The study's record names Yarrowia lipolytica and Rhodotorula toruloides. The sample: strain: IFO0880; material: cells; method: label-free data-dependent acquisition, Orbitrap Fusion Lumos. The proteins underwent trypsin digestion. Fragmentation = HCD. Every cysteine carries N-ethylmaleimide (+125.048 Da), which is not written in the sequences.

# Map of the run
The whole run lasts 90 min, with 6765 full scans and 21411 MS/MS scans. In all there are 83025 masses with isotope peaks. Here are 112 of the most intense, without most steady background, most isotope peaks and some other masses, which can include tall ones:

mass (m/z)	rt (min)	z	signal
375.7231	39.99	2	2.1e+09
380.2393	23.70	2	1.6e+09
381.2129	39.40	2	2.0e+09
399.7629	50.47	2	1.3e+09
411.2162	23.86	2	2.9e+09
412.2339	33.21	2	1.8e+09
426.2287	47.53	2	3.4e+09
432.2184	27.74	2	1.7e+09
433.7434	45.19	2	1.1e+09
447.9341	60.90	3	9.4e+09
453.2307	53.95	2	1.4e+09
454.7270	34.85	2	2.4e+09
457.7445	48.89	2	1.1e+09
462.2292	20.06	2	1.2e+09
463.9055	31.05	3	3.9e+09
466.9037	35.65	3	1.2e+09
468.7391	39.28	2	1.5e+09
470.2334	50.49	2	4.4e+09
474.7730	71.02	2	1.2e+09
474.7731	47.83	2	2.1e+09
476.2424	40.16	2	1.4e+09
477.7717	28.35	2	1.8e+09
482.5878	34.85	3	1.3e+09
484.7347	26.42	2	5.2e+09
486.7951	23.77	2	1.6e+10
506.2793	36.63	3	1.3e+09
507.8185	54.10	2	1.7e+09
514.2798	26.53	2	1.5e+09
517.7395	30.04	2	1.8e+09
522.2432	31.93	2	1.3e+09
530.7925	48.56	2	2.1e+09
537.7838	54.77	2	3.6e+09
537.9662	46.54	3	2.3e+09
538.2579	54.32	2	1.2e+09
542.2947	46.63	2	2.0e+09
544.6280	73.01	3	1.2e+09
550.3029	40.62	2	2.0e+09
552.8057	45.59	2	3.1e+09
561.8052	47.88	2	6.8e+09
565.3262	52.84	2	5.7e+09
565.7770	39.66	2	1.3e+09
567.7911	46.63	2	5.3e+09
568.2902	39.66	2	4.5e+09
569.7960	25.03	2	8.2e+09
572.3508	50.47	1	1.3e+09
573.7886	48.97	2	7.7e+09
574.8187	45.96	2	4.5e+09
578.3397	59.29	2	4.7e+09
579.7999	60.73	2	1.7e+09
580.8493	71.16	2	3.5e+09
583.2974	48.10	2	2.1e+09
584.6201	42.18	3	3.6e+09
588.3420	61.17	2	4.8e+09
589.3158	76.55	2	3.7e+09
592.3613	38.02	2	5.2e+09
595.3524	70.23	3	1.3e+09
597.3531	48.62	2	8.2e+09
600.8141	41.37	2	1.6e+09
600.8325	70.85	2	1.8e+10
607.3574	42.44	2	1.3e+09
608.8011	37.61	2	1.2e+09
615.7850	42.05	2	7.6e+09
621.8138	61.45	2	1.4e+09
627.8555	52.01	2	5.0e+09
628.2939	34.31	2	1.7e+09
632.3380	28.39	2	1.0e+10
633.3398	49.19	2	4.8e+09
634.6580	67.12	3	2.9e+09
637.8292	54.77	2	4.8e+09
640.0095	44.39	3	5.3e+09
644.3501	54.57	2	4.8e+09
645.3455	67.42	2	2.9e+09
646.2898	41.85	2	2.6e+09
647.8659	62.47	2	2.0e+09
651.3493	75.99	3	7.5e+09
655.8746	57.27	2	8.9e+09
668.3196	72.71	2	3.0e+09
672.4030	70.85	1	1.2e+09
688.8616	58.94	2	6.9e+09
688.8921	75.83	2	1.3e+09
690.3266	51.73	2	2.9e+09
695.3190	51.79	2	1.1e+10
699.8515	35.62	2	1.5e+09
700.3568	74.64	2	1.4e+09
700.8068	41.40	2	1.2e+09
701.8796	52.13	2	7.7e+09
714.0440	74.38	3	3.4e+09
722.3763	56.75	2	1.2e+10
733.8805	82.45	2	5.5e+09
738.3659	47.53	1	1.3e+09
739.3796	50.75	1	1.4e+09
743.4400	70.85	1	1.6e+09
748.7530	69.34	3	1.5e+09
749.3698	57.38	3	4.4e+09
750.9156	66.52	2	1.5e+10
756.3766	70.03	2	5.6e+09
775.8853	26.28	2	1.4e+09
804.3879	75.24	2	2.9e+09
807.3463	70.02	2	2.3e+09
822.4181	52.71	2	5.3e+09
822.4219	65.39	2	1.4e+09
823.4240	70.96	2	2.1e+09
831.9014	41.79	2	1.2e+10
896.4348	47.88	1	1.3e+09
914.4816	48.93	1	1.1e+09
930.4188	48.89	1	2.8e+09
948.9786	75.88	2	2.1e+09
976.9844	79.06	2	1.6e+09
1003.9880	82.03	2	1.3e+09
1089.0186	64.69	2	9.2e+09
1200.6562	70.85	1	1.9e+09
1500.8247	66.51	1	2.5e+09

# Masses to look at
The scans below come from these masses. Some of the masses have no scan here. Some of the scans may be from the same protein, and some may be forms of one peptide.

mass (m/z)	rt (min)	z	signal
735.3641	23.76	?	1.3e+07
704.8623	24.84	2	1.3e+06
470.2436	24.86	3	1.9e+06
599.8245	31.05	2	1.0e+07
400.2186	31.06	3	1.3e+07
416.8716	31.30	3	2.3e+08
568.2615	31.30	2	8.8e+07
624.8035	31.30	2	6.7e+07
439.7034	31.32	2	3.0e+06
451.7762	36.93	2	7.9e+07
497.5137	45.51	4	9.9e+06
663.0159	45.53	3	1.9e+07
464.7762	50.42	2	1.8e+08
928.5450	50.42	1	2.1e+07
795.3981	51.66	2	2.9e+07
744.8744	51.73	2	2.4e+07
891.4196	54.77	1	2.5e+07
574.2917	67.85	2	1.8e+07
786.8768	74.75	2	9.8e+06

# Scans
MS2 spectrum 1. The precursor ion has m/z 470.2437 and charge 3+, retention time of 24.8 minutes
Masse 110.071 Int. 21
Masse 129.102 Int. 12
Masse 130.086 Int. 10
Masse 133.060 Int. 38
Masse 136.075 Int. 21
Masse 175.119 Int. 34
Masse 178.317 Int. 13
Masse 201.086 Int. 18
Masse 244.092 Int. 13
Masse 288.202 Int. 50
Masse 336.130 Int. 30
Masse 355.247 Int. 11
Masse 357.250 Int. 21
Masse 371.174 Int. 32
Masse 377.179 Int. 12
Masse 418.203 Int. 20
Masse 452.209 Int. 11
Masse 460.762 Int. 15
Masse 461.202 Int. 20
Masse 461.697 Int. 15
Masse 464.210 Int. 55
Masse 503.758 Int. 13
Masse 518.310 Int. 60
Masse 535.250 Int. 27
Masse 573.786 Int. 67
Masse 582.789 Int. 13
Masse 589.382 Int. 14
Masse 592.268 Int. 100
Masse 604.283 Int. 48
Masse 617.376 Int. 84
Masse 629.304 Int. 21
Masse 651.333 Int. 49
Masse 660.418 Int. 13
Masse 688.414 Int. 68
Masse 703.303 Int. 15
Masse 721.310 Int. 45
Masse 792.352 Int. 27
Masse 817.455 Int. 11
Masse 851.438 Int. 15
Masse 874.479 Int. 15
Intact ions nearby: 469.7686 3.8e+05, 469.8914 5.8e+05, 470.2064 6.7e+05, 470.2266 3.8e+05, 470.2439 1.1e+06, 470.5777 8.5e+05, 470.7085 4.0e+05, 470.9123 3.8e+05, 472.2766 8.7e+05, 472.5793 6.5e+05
Top candidate: RVVYVAEGASSDR, 99%
Protein: Uncharacterized protein (FGENESH: predicted gene_5.152, A0A0K3CHQ5)
Peak identities:
y1: 175.119
y3: 377.179
y4: 464.210
y5: 535.250
y6: 592.268
y7: 721.310
y8: 792.352
b3: 355.247
b4: 518.310
b5: 617.376
b6: 688.414
b7: 817.455
b8: 874.479
y7-H2O: 703.303
a5: 589.382
a6: 660.418
internal AE: 201.086
Y immonium: 136.075

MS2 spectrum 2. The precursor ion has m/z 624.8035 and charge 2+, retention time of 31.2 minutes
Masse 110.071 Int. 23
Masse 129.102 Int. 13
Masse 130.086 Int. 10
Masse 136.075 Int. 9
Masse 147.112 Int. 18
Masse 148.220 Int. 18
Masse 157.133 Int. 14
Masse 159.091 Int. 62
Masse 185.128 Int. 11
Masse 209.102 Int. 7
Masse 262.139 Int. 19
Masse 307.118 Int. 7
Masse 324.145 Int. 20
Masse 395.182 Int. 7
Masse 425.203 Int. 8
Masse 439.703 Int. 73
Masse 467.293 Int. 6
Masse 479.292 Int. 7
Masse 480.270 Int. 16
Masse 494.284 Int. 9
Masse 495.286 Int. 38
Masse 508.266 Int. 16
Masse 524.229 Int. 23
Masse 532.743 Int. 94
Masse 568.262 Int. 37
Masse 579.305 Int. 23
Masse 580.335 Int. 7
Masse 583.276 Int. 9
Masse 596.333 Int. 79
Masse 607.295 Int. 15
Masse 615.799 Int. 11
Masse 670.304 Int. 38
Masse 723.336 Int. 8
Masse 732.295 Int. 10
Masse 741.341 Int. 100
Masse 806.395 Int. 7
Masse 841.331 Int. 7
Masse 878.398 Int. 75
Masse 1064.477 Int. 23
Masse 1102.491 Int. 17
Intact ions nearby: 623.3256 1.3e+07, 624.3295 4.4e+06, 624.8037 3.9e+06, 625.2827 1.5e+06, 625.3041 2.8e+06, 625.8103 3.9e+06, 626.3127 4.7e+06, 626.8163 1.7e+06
Top candidate: LAWHASGTYDK, 99%
Protein: Peroxidase (FGENESH: predicted gene_14.50, A0A0K3CLV3)
Peak identities:
y1: 147.112
y2: 262.139
y3: 425.203
y5: 583.276
y6: 670.304
y7: 741.341
y8: 878.398
y8(2+): 439.703
y9: 1064.477
y9(2+): 532.743
y10(2+): 568.262
b2: 185.128
b4: 508.266
b5: 579.305
b10: 1102.491
y1-H2O: 129.102
y1-NH3: 130.086
y7-H2O: 723.336
y9-NH3(2+): 524.229
b8-H2O: 806.395
a2: 157.133
a4: 480.270
prec-H2O(2+): 615.799
internal HA: 209.102
internal WH: 324.145
internal AWH: 395.182
H immonium: 110.071
Y immonium: 136.075
W immonium: 159.091

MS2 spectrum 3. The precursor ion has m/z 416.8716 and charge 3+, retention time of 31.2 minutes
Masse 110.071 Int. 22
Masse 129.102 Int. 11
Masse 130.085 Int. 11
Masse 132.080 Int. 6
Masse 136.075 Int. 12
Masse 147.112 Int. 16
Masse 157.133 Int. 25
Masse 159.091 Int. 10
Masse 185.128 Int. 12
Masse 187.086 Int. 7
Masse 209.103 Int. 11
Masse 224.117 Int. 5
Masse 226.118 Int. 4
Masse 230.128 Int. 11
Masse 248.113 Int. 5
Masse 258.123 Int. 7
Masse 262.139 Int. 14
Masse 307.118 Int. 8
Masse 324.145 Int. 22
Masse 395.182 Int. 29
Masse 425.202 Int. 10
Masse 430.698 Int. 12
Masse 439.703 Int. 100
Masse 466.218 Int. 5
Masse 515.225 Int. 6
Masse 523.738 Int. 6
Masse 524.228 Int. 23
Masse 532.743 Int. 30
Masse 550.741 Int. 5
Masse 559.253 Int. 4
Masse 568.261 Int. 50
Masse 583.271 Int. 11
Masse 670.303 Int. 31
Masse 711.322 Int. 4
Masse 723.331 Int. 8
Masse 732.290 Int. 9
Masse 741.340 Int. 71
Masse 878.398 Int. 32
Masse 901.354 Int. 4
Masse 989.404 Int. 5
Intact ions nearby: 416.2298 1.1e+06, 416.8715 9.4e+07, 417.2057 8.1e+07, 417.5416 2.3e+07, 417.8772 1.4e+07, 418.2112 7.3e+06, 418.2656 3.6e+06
Same neutral mass as scan 2, in a different charge state and at about the same time. Shared peaks include that scan's y3, y5, y6, y7, y8, y8(2+), y9(2+) and y10(2+).
Top candidate: LAWHASGTYDK, 99%
Protein: Peroxidase (FGENESH: predicted gene_14.50, A0A0K3CLV3)
Peak identities:
y1: 147.112
y2: 262.139
y3: 425.202
y5: 583.271
y6: 670.303
y7: 741.340
y8: 878.398
y8(2+): 439.703
y9(2+): 532.743
y10(2+): 568.261
b2: 185.128
y1-H2O: 129.102
y1-NH3: 130.085
y7-H2O: 723.331
y8-H2O(2+): 430.698
y9-H2O(2+): 523.738
y9-NH3(2+): 524.228
y10-H2O(2+): 559.253
a2: 157.133
internal HA: 209.103
internal AW-CO: 230.128
internal AW: 258.123
internal WH: 324.145
internal AWH: 395.182
internal AWHA: 466.218
H immonium: 110.071
Y immonium: 136.075
W immonium: 159.091

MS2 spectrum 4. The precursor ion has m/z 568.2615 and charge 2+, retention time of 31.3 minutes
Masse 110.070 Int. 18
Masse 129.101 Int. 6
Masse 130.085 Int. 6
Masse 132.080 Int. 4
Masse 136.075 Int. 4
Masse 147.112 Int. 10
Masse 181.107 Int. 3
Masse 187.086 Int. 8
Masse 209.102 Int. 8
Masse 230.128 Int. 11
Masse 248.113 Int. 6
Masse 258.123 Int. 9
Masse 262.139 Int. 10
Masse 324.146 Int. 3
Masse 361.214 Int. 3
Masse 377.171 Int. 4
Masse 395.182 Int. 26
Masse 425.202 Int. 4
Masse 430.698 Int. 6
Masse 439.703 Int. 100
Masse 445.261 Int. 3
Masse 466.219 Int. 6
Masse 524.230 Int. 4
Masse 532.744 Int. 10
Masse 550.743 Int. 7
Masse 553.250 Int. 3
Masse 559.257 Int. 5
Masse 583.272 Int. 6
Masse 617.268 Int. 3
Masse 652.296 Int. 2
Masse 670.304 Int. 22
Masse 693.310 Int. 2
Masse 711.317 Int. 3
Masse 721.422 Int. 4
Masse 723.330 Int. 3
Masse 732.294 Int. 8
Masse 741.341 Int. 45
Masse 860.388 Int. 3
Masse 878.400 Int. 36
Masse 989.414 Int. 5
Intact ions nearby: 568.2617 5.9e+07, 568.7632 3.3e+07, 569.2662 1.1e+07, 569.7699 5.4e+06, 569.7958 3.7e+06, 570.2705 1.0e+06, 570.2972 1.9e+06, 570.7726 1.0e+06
Compared with scan 2, this peptide measures about 113.08 Da lighter. The two peak together, so the shorter may have broken off the longer in the ion source. The peaks in common include that scan's y2, y3, y5, y6, y7, y8, y8(2+) and y9(2+). Shifted by that mass: scan 2's b4 to 395.182 (b3 here), b5 to 466.219 (b4 here), b10 to 989.414 (b9 here).
Top candidate: AWHASGTYDK, 99%
Protein: Peroxidase (FGENESH: predicted gene_14.50, A0A0K3CLV3)
Peak identities:
y1: 147.112
y2: 262.139
y3: 425.202
y5: 583.272
y6: 670.304
y7: 741.341
y8: 878.400
y8(2+): 439.703
y9(2+): 532.744
b2: 258.123
b3: 395.182
b4: 466.219
b5: 553.250
b7: 711.317
b9: 989.414
y1-H2O: 129.101
y1-NH3: 130.085
y6-H2O: 652.296
y7-H2O: 723.330
y8-H2O: 860.388
y8-H2O(2+): 430.698
y9-NH3(2+): 524.230
b3-H2O: 377.171
b7-H2O: 693.310
a2: 230.128
prec-H2O(2+): 559.257
internal HA-CO: 181.107
internal HA: 209.102
internal WH: 324.146
H immonium: 110.070
Y immonium: 136.075

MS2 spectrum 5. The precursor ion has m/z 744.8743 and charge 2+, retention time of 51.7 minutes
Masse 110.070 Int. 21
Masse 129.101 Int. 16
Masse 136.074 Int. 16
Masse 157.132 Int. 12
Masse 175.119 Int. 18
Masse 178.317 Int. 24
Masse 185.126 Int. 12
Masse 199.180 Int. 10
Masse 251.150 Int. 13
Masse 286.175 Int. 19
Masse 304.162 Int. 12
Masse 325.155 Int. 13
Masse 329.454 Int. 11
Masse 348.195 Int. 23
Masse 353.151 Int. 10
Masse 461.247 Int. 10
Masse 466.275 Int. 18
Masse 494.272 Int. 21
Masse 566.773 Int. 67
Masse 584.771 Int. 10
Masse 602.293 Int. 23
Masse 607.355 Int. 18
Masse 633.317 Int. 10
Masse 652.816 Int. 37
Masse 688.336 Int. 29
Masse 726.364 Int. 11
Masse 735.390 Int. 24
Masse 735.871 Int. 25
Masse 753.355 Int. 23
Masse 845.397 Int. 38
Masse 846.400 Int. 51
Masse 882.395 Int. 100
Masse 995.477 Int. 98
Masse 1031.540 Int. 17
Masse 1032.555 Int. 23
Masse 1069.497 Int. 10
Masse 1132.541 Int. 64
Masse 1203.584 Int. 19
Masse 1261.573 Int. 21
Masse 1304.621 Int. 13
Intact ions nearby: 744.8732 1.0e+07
Top candidate: IATAHLEYETANR, 99%
Protein: Elongation factor Tu (FGENESH: predicted gene_8.421, A0A0K3CJK3)
Peak identities:
y1: 175.119
y4: 461.247
y6: 753.355
y7: 882.395
y8: 995.477
y9: 1132.541
y9(2+): 566.773
y10: 1203.584
y10(2+): 602.293
y11: 1304.621
y11(2+): 652.816
y12(2+): 688.336
b2: 185.126
b3: 286.175
b5: 494.272
b6: 607.355
a2: 157.132
a5: 466.275
prec-H2O(2+): 735.871
internal HL: 251.150
H immonium: 110.070
Y immonium: 136.074

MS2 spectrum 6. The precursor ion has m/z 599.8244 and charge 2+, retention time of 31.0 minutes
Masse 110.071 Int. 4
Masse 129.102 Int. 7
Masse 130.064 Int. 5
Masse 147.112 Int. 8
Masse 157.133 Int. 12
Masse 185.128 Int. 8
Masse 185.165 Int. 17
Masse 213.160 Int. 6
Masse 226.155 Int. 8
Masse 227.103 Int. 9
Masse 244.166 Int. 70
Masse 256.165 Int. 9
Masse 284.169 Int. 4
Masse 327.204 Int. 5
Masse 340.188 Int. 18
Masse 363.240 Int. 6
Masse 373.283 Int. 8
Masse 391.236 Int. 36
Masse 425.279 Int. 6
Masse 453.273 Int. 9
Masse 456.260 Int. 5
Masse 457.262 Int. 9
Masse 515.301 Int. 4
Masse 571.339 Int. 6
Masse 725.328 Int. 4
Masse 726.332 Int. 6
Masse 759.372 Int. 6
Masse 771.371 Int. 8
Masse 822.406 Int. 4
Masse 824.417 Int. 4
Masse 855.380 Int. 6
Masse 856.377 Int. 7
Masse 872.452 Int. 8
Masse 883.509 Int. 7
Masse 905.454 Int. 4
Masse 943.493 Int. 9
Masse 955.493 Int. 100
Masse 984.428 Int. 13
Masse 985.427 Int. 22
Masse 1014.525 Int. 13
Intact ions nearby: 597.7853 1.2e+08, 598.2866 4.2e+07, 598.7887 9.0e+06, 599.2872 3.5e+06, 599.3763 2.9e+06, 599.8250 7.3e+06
Top candidate: ALAALEDRDPK, 99%
Protein: Elongation factor Tu (FGENESH: predicted gene_8.421, A0A0K3CJK3)
Peak identities:
y1: 147.112
y2: 244.166
y4: 515.301
y6: 759.372
y7: 872.452
y8: 943.493
y9: 1014.525
b2: 185.128
b3: 256.165
b4: 327.204
b9: 955.493
y1-H2O: 129.102
y2-H2O: 226.155
a2: 157.133

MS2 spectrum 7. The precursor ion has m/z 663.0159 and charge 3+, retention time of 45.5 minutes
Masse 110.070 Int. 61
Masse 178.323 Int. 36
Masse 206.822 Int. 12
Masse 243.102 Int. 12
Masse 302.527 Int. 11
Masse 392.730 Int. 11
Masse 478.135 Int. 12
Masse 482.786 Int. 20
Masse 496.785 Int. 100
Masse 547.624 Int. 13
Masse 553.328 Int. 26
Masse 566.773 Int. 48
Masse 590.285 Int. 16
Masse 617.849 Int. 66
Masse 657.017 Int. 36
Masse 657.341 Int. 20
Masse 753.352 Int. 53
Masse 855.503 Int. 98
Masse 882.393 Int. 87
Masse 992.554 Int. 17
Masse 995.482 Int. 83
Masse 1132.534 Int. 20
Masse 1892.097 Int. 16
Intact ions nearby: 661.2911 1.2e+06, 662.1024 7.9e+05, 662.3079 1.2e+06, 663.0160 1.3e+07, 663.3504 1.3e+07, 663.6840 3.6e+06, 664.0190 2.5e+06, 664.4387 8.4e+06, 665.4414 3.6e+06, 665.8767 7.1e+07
Against scan 5, the neutral mass is about 498.29 Da heavier. Recurring here: that scan's y6, y7, y8, y9 and y9(2+). Moved by the same mass: scan 5's b5 to 992.554 (b10 here).
Top candidate: ARGITIATAHLEYETANR, 90%
Protein: Elongation factor Tu (FGENESH: predicted gene_8.421, A0A0K3CJK3)
Peak identities:
y5: 590.285
y6: 753.352
y7: 882.393
y8: 995.482
y9: 1132.534
y9(2+): 566.773
b9: 855.503
b10: 992.554
b10(2+): 496.785
b11(2+): 553.328
b12(2+): 617.849
prec-H2O(3+): 657.017
prec-NH3(3+): 657.341
H immonium: 110.070

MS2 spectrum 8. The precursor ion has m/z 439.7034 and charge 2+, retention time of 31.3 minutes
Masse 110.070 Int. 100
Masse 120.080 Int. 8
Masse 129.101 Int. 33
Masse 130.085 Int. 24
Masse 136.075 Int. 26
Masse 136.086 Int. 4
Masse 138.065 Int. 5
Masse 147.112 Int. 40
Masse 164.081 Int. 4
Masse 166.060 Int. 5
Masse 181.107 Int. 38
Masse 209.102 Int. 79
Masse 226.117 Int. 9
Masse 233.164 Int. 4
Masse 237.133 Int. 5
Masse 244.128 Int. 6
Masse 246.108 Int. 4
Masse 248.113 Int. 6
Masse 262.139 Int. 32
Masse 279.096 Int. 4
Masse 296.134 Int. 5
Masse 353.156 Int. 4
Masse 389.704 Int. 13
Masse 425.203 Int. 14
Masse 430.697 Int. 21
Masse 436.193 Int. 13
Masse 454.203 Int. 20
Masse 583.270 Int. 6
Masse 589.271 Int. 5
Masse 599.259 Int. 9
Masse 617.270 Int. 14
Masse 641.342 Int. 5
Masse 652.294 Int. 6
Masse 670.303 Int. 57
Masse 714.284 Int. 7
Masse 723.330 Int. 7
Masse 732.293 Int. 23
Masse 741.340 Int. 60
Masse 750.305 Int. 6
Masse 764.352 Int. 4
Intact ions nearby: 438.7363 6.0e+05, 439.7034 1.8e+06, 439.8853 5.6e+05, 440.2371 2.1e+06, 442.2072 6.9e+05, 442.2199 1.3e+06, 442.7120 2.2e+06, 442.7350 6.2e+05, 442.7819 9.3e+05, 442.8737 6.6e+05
Compared with scan 4, the neutral mass is about 257.12 Da lighter. The two peak together, so the shorter may have broken off the longer in the ion source. Recurring here: scan 4's y1, y2, y3, y5, y6 and y7. Shifted by that mass: that scan's b4 to 209.102 (b2 here), b5 to 296.134 (b3 here), b7 to 454.203 (b5 here), b9 to 732.293 (b7 here).
Top candidate: HASGTYDK, 99%
Protein: Peroxidase (FGENESH: predicted gene_14.50, A0A0K3CLV3)
Peak identities:
y1: 147.112
y2: 262.139
y3: 425.203
y5: 583.270
y6: 670.303
y7: 741.340
b2: 209.102
b3: 296.134
b4: 353.156
b5: 454.203
b6: 617.270
b7: 732.293
y1-H2O: 129.101
y1-NH3: 130.085
y2-H2O: 244.128
y6-H2O: 652.294
y7-H2O: 723.330
b5-H2O: 436.193
b6-H2O: 599.259
b7-H2O: 714.284
a2: 181.107
a6: 589.271
prec-H2O(2+): 430.697
internal SGT: 246.108
internal YD: 279.096
H immonium: 110.070
Y immonium: 136.075

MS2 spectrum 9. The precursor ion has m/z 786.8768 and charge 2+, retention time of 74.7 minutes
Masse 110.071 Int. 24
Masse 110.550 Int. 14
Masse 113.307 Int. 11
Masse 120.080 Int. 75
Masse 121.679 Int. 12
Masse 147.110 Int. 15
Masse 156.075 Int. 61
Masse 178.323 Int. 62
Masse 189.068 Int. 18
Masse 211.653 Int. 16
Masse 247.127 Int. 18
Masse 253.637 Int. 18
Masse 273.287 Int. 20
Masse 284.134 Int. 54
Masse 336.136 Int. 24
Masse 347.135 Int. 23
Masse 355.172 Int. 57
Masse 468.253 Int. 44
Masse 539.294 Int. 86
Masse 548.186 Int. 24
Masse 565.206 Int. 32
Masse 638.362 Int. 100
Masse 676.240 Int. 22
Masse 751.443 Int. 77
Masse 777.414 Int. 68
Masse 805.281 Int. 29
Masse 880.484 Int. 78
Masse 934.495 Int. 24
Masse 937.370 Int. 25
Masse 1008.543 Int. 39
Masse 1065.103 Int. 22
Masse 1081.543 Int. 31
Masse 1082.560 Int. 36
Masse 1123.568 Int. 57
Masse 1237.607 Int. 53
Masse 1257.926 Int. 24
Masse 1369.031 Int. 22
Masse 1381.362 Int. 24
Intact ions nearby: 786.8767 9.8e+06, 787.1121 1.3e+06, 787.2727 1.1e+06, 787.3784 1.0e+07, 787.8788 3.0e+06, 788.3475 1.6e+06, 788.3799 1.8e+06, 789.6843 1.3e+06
Top candidate: MGFNDQEIVALAGAH, 99%
Protein: Peroxidase (FGENESH: predicted gene_14.50, A0A0K3CLV3)
Peak identities:
y1: 156.075
y3: 284.134
y4: 355.172
y5: 468.253
y6: 539.294
y7: 638.362
y8: 751.443
y9: 880.484
y10: 1008.543
y11: 1123.568
y12: 1237.607
b2: 189.068
b3: 336.136
b5: 565.206
b6-NH3: 676.240
b7-NH3: 805.281
H immonium: 110.071
F immonium: 120.080

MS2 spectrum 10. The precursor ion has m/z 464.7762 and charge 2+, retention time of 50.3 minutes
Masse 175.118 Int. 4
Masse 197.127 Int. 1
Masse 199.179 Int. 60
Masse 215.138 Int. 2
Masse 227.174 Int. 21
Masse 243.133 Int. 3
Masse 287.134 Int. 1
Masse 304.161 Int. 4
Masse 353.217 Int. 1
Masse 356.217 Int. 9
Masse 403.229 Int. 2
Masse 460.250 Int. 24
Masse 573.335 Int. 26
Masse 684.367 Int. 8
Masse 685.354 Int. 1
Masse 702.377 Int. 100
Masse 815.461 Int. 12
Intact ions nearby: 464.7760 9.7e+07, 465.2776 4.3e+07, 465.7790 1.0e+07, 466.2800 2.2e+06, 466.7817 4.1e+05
Top candidate: LIELGVER, 99%
Protein: Peroxidase (FGENESH: predicted gene_14.50, A0A0K3CLV3)
Peak identities:
y1: 175.118
y2: 304.161
y3: 403.229
y4: 460.250
y5: 573.335
y6: 702.377
y7: 815.461
b2: 227.174
b3: 356.217
y2-NH3: 287.134
y6-H2O: 684.367
y6-NH3: 685.354
a2: 199.179
internal IE-CO: 215.138
internal IE: 243.133

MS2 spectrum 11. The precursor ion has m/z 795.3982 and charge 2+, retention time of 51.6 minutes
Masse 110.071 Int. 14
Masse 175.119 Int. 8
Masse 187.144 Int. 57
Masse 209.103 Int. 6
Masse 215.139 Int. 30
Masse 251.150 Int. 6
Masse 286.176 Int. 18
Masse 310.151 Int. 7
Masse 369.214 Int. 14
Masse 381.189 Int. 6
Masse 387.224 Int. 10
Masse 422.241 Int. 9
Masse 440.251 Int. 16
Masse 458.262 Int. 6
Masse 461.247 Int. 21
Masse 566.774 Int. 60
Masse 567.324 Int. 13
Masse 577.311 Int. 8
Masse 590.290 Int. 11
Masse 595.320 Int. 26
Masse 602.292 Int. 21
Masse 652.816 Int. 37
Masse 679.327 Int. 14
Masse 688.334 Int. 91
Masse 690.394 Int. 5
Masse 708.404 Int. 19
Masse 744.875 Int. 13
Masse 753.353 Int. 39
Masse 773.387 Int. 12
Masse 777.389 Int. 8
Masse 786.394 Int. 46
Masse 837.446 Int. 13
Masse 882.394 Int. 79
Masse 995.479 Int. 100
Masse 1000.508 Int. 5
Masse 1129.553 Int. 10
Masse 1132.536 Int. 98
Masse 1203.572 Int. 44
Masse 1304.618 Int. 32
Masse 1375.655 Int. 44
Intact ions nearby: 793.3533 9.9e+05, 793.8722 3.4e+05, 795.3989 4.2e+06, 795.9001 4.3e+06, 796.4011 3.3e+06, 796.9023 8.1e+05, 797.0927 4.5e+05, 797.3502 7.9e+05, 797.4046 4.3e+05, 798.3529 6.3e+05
Against scan 5, the neutral mass is about 101.05 Da heavier. Shared peaks include scan 5's y8, y9, y9(2+), y10, y10(2+), y11, y11(2+) and y12(2+). Moved by the same mass: that scan's b2 to 286.176 (b3 here), b3 to 387.224 (b4 here), b5 to 595.320 (b6 here), b6 to 708.404 (b7 here).
Top candidate: TIATAHLEYETANR, 99%
Protein: Elongation factor Tu (FGENESH: predicted gene_8.421, A0A0K3CJK3)
Peak identities:
y1: 175.119
y4: 461.247
y5: 590.290
y6: 753.353
y7: 882.394
y8: 995.479
y9: 1132.536
y9(2+): 566.774
y10: 1203.572
y10(2+): 602.292
y11: 1304.618
y11(2+): 652.816
y12: 1375.655
y12(2+): 688.334
y13(2+): 744.875
b2: 215.139
b3: 286.176
b4: 387.224
b5: 458.262
b6: 595.320
b7: 708.404
b8: 837.446
b9: 1000.508
b10: 1129.553
y12-H2O(2+): 679.327
b4-H2O: 369.214
b5-H2O: 440.251
b6-H2O: 577.311
b7-H2O: 690.394
a2: 187.144
a6: 567.324
prec-H2O(2+): 786.394
internal AH: 209.103
internal HL: 251.150
internal TAH: 310.151
internal ATAH: 381.189
H immonium: 110.071

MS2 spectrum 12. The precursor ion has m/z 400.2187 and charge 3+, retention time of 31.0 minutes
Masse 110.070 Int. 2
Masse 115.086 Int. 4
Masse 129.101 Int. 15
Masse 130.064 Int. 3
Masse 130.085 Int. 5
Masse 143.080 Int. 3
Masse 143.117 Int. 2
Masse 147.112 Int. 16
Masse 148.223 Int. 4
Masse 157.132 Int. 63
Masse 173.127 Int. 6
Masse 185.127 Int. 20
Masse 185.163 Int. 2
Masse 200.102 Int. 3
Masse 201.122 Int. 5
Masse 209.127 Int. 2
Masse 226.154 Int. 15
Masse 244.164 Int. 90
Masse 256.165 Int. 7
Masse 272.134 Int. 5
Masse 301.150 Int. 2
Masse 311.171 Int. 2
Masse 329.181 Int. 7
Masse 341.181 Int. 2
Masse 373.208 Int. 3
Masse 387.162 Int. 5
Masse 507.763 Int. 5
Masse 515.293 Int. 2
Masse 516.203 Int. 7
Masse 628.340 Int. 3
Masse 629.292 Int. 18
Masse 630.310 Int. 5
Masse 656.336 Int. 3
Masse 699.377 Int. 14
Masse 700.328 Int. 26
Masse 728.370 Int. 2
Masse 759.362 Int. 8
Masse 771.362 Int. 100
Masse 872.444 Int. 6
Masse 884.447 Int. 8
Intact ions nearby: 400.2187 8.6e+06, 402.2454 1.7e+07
Same neutral mass as scan 6, at another charge and at about the same time. Recurring here: that scan's b2, b3, y1, y2, y4, y6 and y7.
Top candidate: ALAALEDRDPK, 99%
Protein: Elongation factor Tu (FGENESH: predicted gene_8.421, A0A0K3CJK3)
Peak identities:
y1: 147.112
y2: 244.164
y4: 515.293
y6: 759.362
y7: 872.444
y9(2+): 507.763
b2: 185.127
b3: 256.165
y1-H2O: 129.101
y1-NH3: 130.085
y2-H2O: 226.154
y3-H2O: 341.181
a2: 157.132
internal AA-CO: 115.086
internal AA: 143.080
internal DR: 272.134
internal DRD: 387.162
internal EDRD: 516.203

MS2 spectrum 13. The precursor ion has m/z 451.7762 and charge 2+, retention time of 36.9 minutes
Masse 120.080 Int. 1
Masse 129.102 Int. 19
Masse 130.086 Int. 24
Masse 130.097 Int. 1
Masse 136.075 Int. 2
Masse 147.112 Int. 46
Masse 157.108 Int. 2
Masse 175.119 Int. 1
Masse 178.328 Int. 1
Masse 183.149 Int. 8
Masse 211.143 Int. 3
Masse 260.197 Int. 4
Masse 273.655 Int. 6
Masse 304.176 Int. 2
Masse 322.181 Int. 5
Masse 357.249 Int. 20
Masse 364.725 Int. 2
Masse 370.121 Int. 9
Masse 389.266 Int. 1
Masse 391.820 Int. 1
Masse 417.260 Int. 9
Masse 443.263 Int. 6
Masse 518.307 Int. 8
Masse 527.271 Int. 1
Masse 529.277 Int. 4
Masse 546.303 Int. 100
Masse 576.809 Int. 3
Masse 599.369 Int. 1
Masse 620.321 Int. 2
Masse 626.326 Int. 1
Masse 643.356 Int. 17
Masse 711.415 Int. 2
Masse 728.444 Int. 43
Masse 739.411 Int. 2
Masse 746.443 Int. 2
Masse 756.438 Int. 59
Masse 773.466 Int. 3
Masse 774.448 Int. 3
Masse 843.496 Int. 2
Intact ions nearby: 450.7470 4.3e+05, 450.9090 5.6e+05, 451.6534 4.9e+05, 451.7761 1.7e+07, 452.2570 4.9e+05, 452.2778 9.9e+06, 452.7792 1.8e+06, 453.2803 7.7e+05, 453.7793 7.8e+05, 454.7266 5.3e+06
Top candidate: RFLEPIK, 99%
Protein: Peroxidase (FGENESH: predicted gene_14.50, A0A0K3CLV3)
Peak identities:
y1: 147.112
y2: 260.197
y3: 357.249
y5: 599.369
y6: 746.443
b2: 304.176
b3: 417.260
b4: 546.303
b4(2+): 273.655
b5: 643.356
b5(2+): 322.181
b6: 756.438
y1-H2O: 129.102
y1-NH3: 130.086
b4-NH3: 529.277
b5-NH3: 626.326
b6-NH3: 739.411
a3: 389.266
a4: 518.307
a6: 728.444
prec-NH3(2+): 443.263
internal PI-CO: 183.149
internal PI: 211.143
F immonium: 120.080

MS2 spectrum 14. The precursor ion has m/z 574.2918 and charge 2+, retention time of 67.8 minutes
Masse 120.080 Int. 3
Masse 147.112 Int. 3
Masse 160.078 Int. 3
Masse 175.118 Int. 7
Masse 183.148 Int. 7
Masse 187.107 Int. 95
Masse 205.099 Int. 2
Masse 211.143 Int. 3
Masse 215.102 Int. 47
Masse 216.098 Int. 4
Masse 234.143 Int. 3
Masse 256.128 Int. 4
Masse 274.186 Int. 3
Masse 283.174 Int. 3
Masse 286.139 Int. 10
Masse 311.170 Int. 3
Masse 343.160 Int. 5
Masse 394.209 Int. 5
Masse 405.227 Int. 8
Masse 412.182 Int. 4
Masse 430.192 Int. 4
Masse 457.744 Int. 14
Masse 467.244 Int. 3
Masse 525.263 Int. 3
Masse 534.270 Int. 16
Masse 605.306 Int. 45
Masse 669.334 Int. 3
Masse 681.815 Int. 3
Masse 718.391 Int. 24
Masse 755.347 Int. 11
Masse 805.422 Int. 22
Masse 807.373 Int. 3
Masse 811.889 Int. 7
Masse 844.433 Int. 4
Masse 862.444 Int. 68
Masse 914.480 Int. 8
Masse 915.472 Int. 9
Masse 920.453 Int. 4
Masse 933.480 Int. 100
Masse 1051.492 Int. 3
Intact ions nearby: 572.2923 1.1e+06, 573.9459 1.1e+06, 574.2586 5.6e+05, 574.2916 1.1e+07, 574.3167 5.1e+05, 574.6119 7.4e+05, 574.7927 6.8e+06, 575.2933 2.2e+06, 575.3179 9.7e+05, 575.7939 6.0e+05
Top candidate: DVAGSLAEMVR, 99%
Protein: GTP binding protein (AAT19DRAFT_13351, A0A2T0AE97)
Peak identities:
y1: 175.118
y2: 274.186
y3: 405.227
y4: 534.270
y5: 605.306
y6: 718.391
y7: 805.422
y8: 862.444
y9: 933.480
y9(2+): 467.244
b2: 215.102
b3: 286.139
b4: 343.160
b5: 430.192
y7-H2O(2+): 394.209
y8-H2O: 844.433
y9-H2O: 915.472
b5-H2O: 412.182
b6-H2O: 525.263
a2: 187.107
internal AGS: 216.098

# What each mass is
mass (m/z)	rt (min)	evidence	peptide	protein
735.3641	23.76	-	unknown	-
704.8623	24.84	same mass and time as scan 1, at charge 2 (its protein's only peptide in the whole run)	RVVYVAEGASSDR	Uncharacterized protein (A0A0K3CHQ5) (rests on one peptide)
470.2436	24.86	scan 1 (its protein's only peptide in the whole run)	RVVYVAEGASSDR	Uncharacterized protein (A0A0K3CHQ5) (rests on one peptide)
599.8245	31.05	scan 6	ALAALEDRDPK	Elongation factor Tu (A0A0K3CJK3)
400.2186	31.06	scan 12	ALAALEDRDPK	Elongation factor Tu (A0A0K3CJK3)
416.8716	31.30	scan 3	LAWHASGTYDK	Peroxidase (A0A0K3CLV3)
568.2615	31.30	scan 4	AWHASGTYDK	Peroxidase (A0A0K3CLV3)
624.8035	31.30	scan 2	LAWHASGTYDK	Peroxidase (A0A0K3CLV3)
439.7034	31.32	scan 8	HASGTYDK	Peroxidase (A0A0K3CLV3)
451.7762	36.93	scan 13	RFLEPIK	Peroxidase (A0A0K3CLV3)
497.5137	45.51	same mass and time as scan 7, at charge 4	ARGITIATAHLEYETANR	Elongation factor Tu (A0A0K3CJK3)
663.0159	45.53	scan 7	ARGITIATAHLEYETANR	Elongation factor Tu (A0A0K3CJK3)
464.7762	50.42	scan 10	LIELGVER	Peroxidase (A0A0K3CLV3)
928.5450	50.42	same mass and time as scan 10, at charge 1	LIELGVER	Peroxidase (A0A0K3CLV3)
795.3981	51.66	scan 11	TIATAHLEYETANR	Elongation factor Tu (A0A0K3CJK3)
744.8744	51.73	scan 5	IATAHLEYETANR	Elongation factor Tu (A0A0K3CJK3)
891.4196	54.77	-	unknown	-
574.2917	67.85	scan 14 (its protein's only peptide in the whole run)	DVAGSLAEMVR	GTP binding protein (A0A2T0AE97) (rests on one peptide)
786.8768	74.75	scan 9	MGFNDQEIVALAGAH	Peroxidase (A0A0K3CLV3)

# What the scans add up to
- Scans 2, 3, 4, 8, 9, 10 and 13: 6 peptides of Peroxidase (FGENESH: predicted gene_14.50, A0A0K3CLV3). These scans cover residues 47-57, 88-94, 160-174 and 270-277 of its 1467 residues.
- Scans 5, 6, 7, 11 and 12: 4 peptides of Elongation factor Tu (FGENESH: predicted gene_8.421, A0A0K3CJK3). These scans cover residues 121-138 and 238-248 of its 464 residues.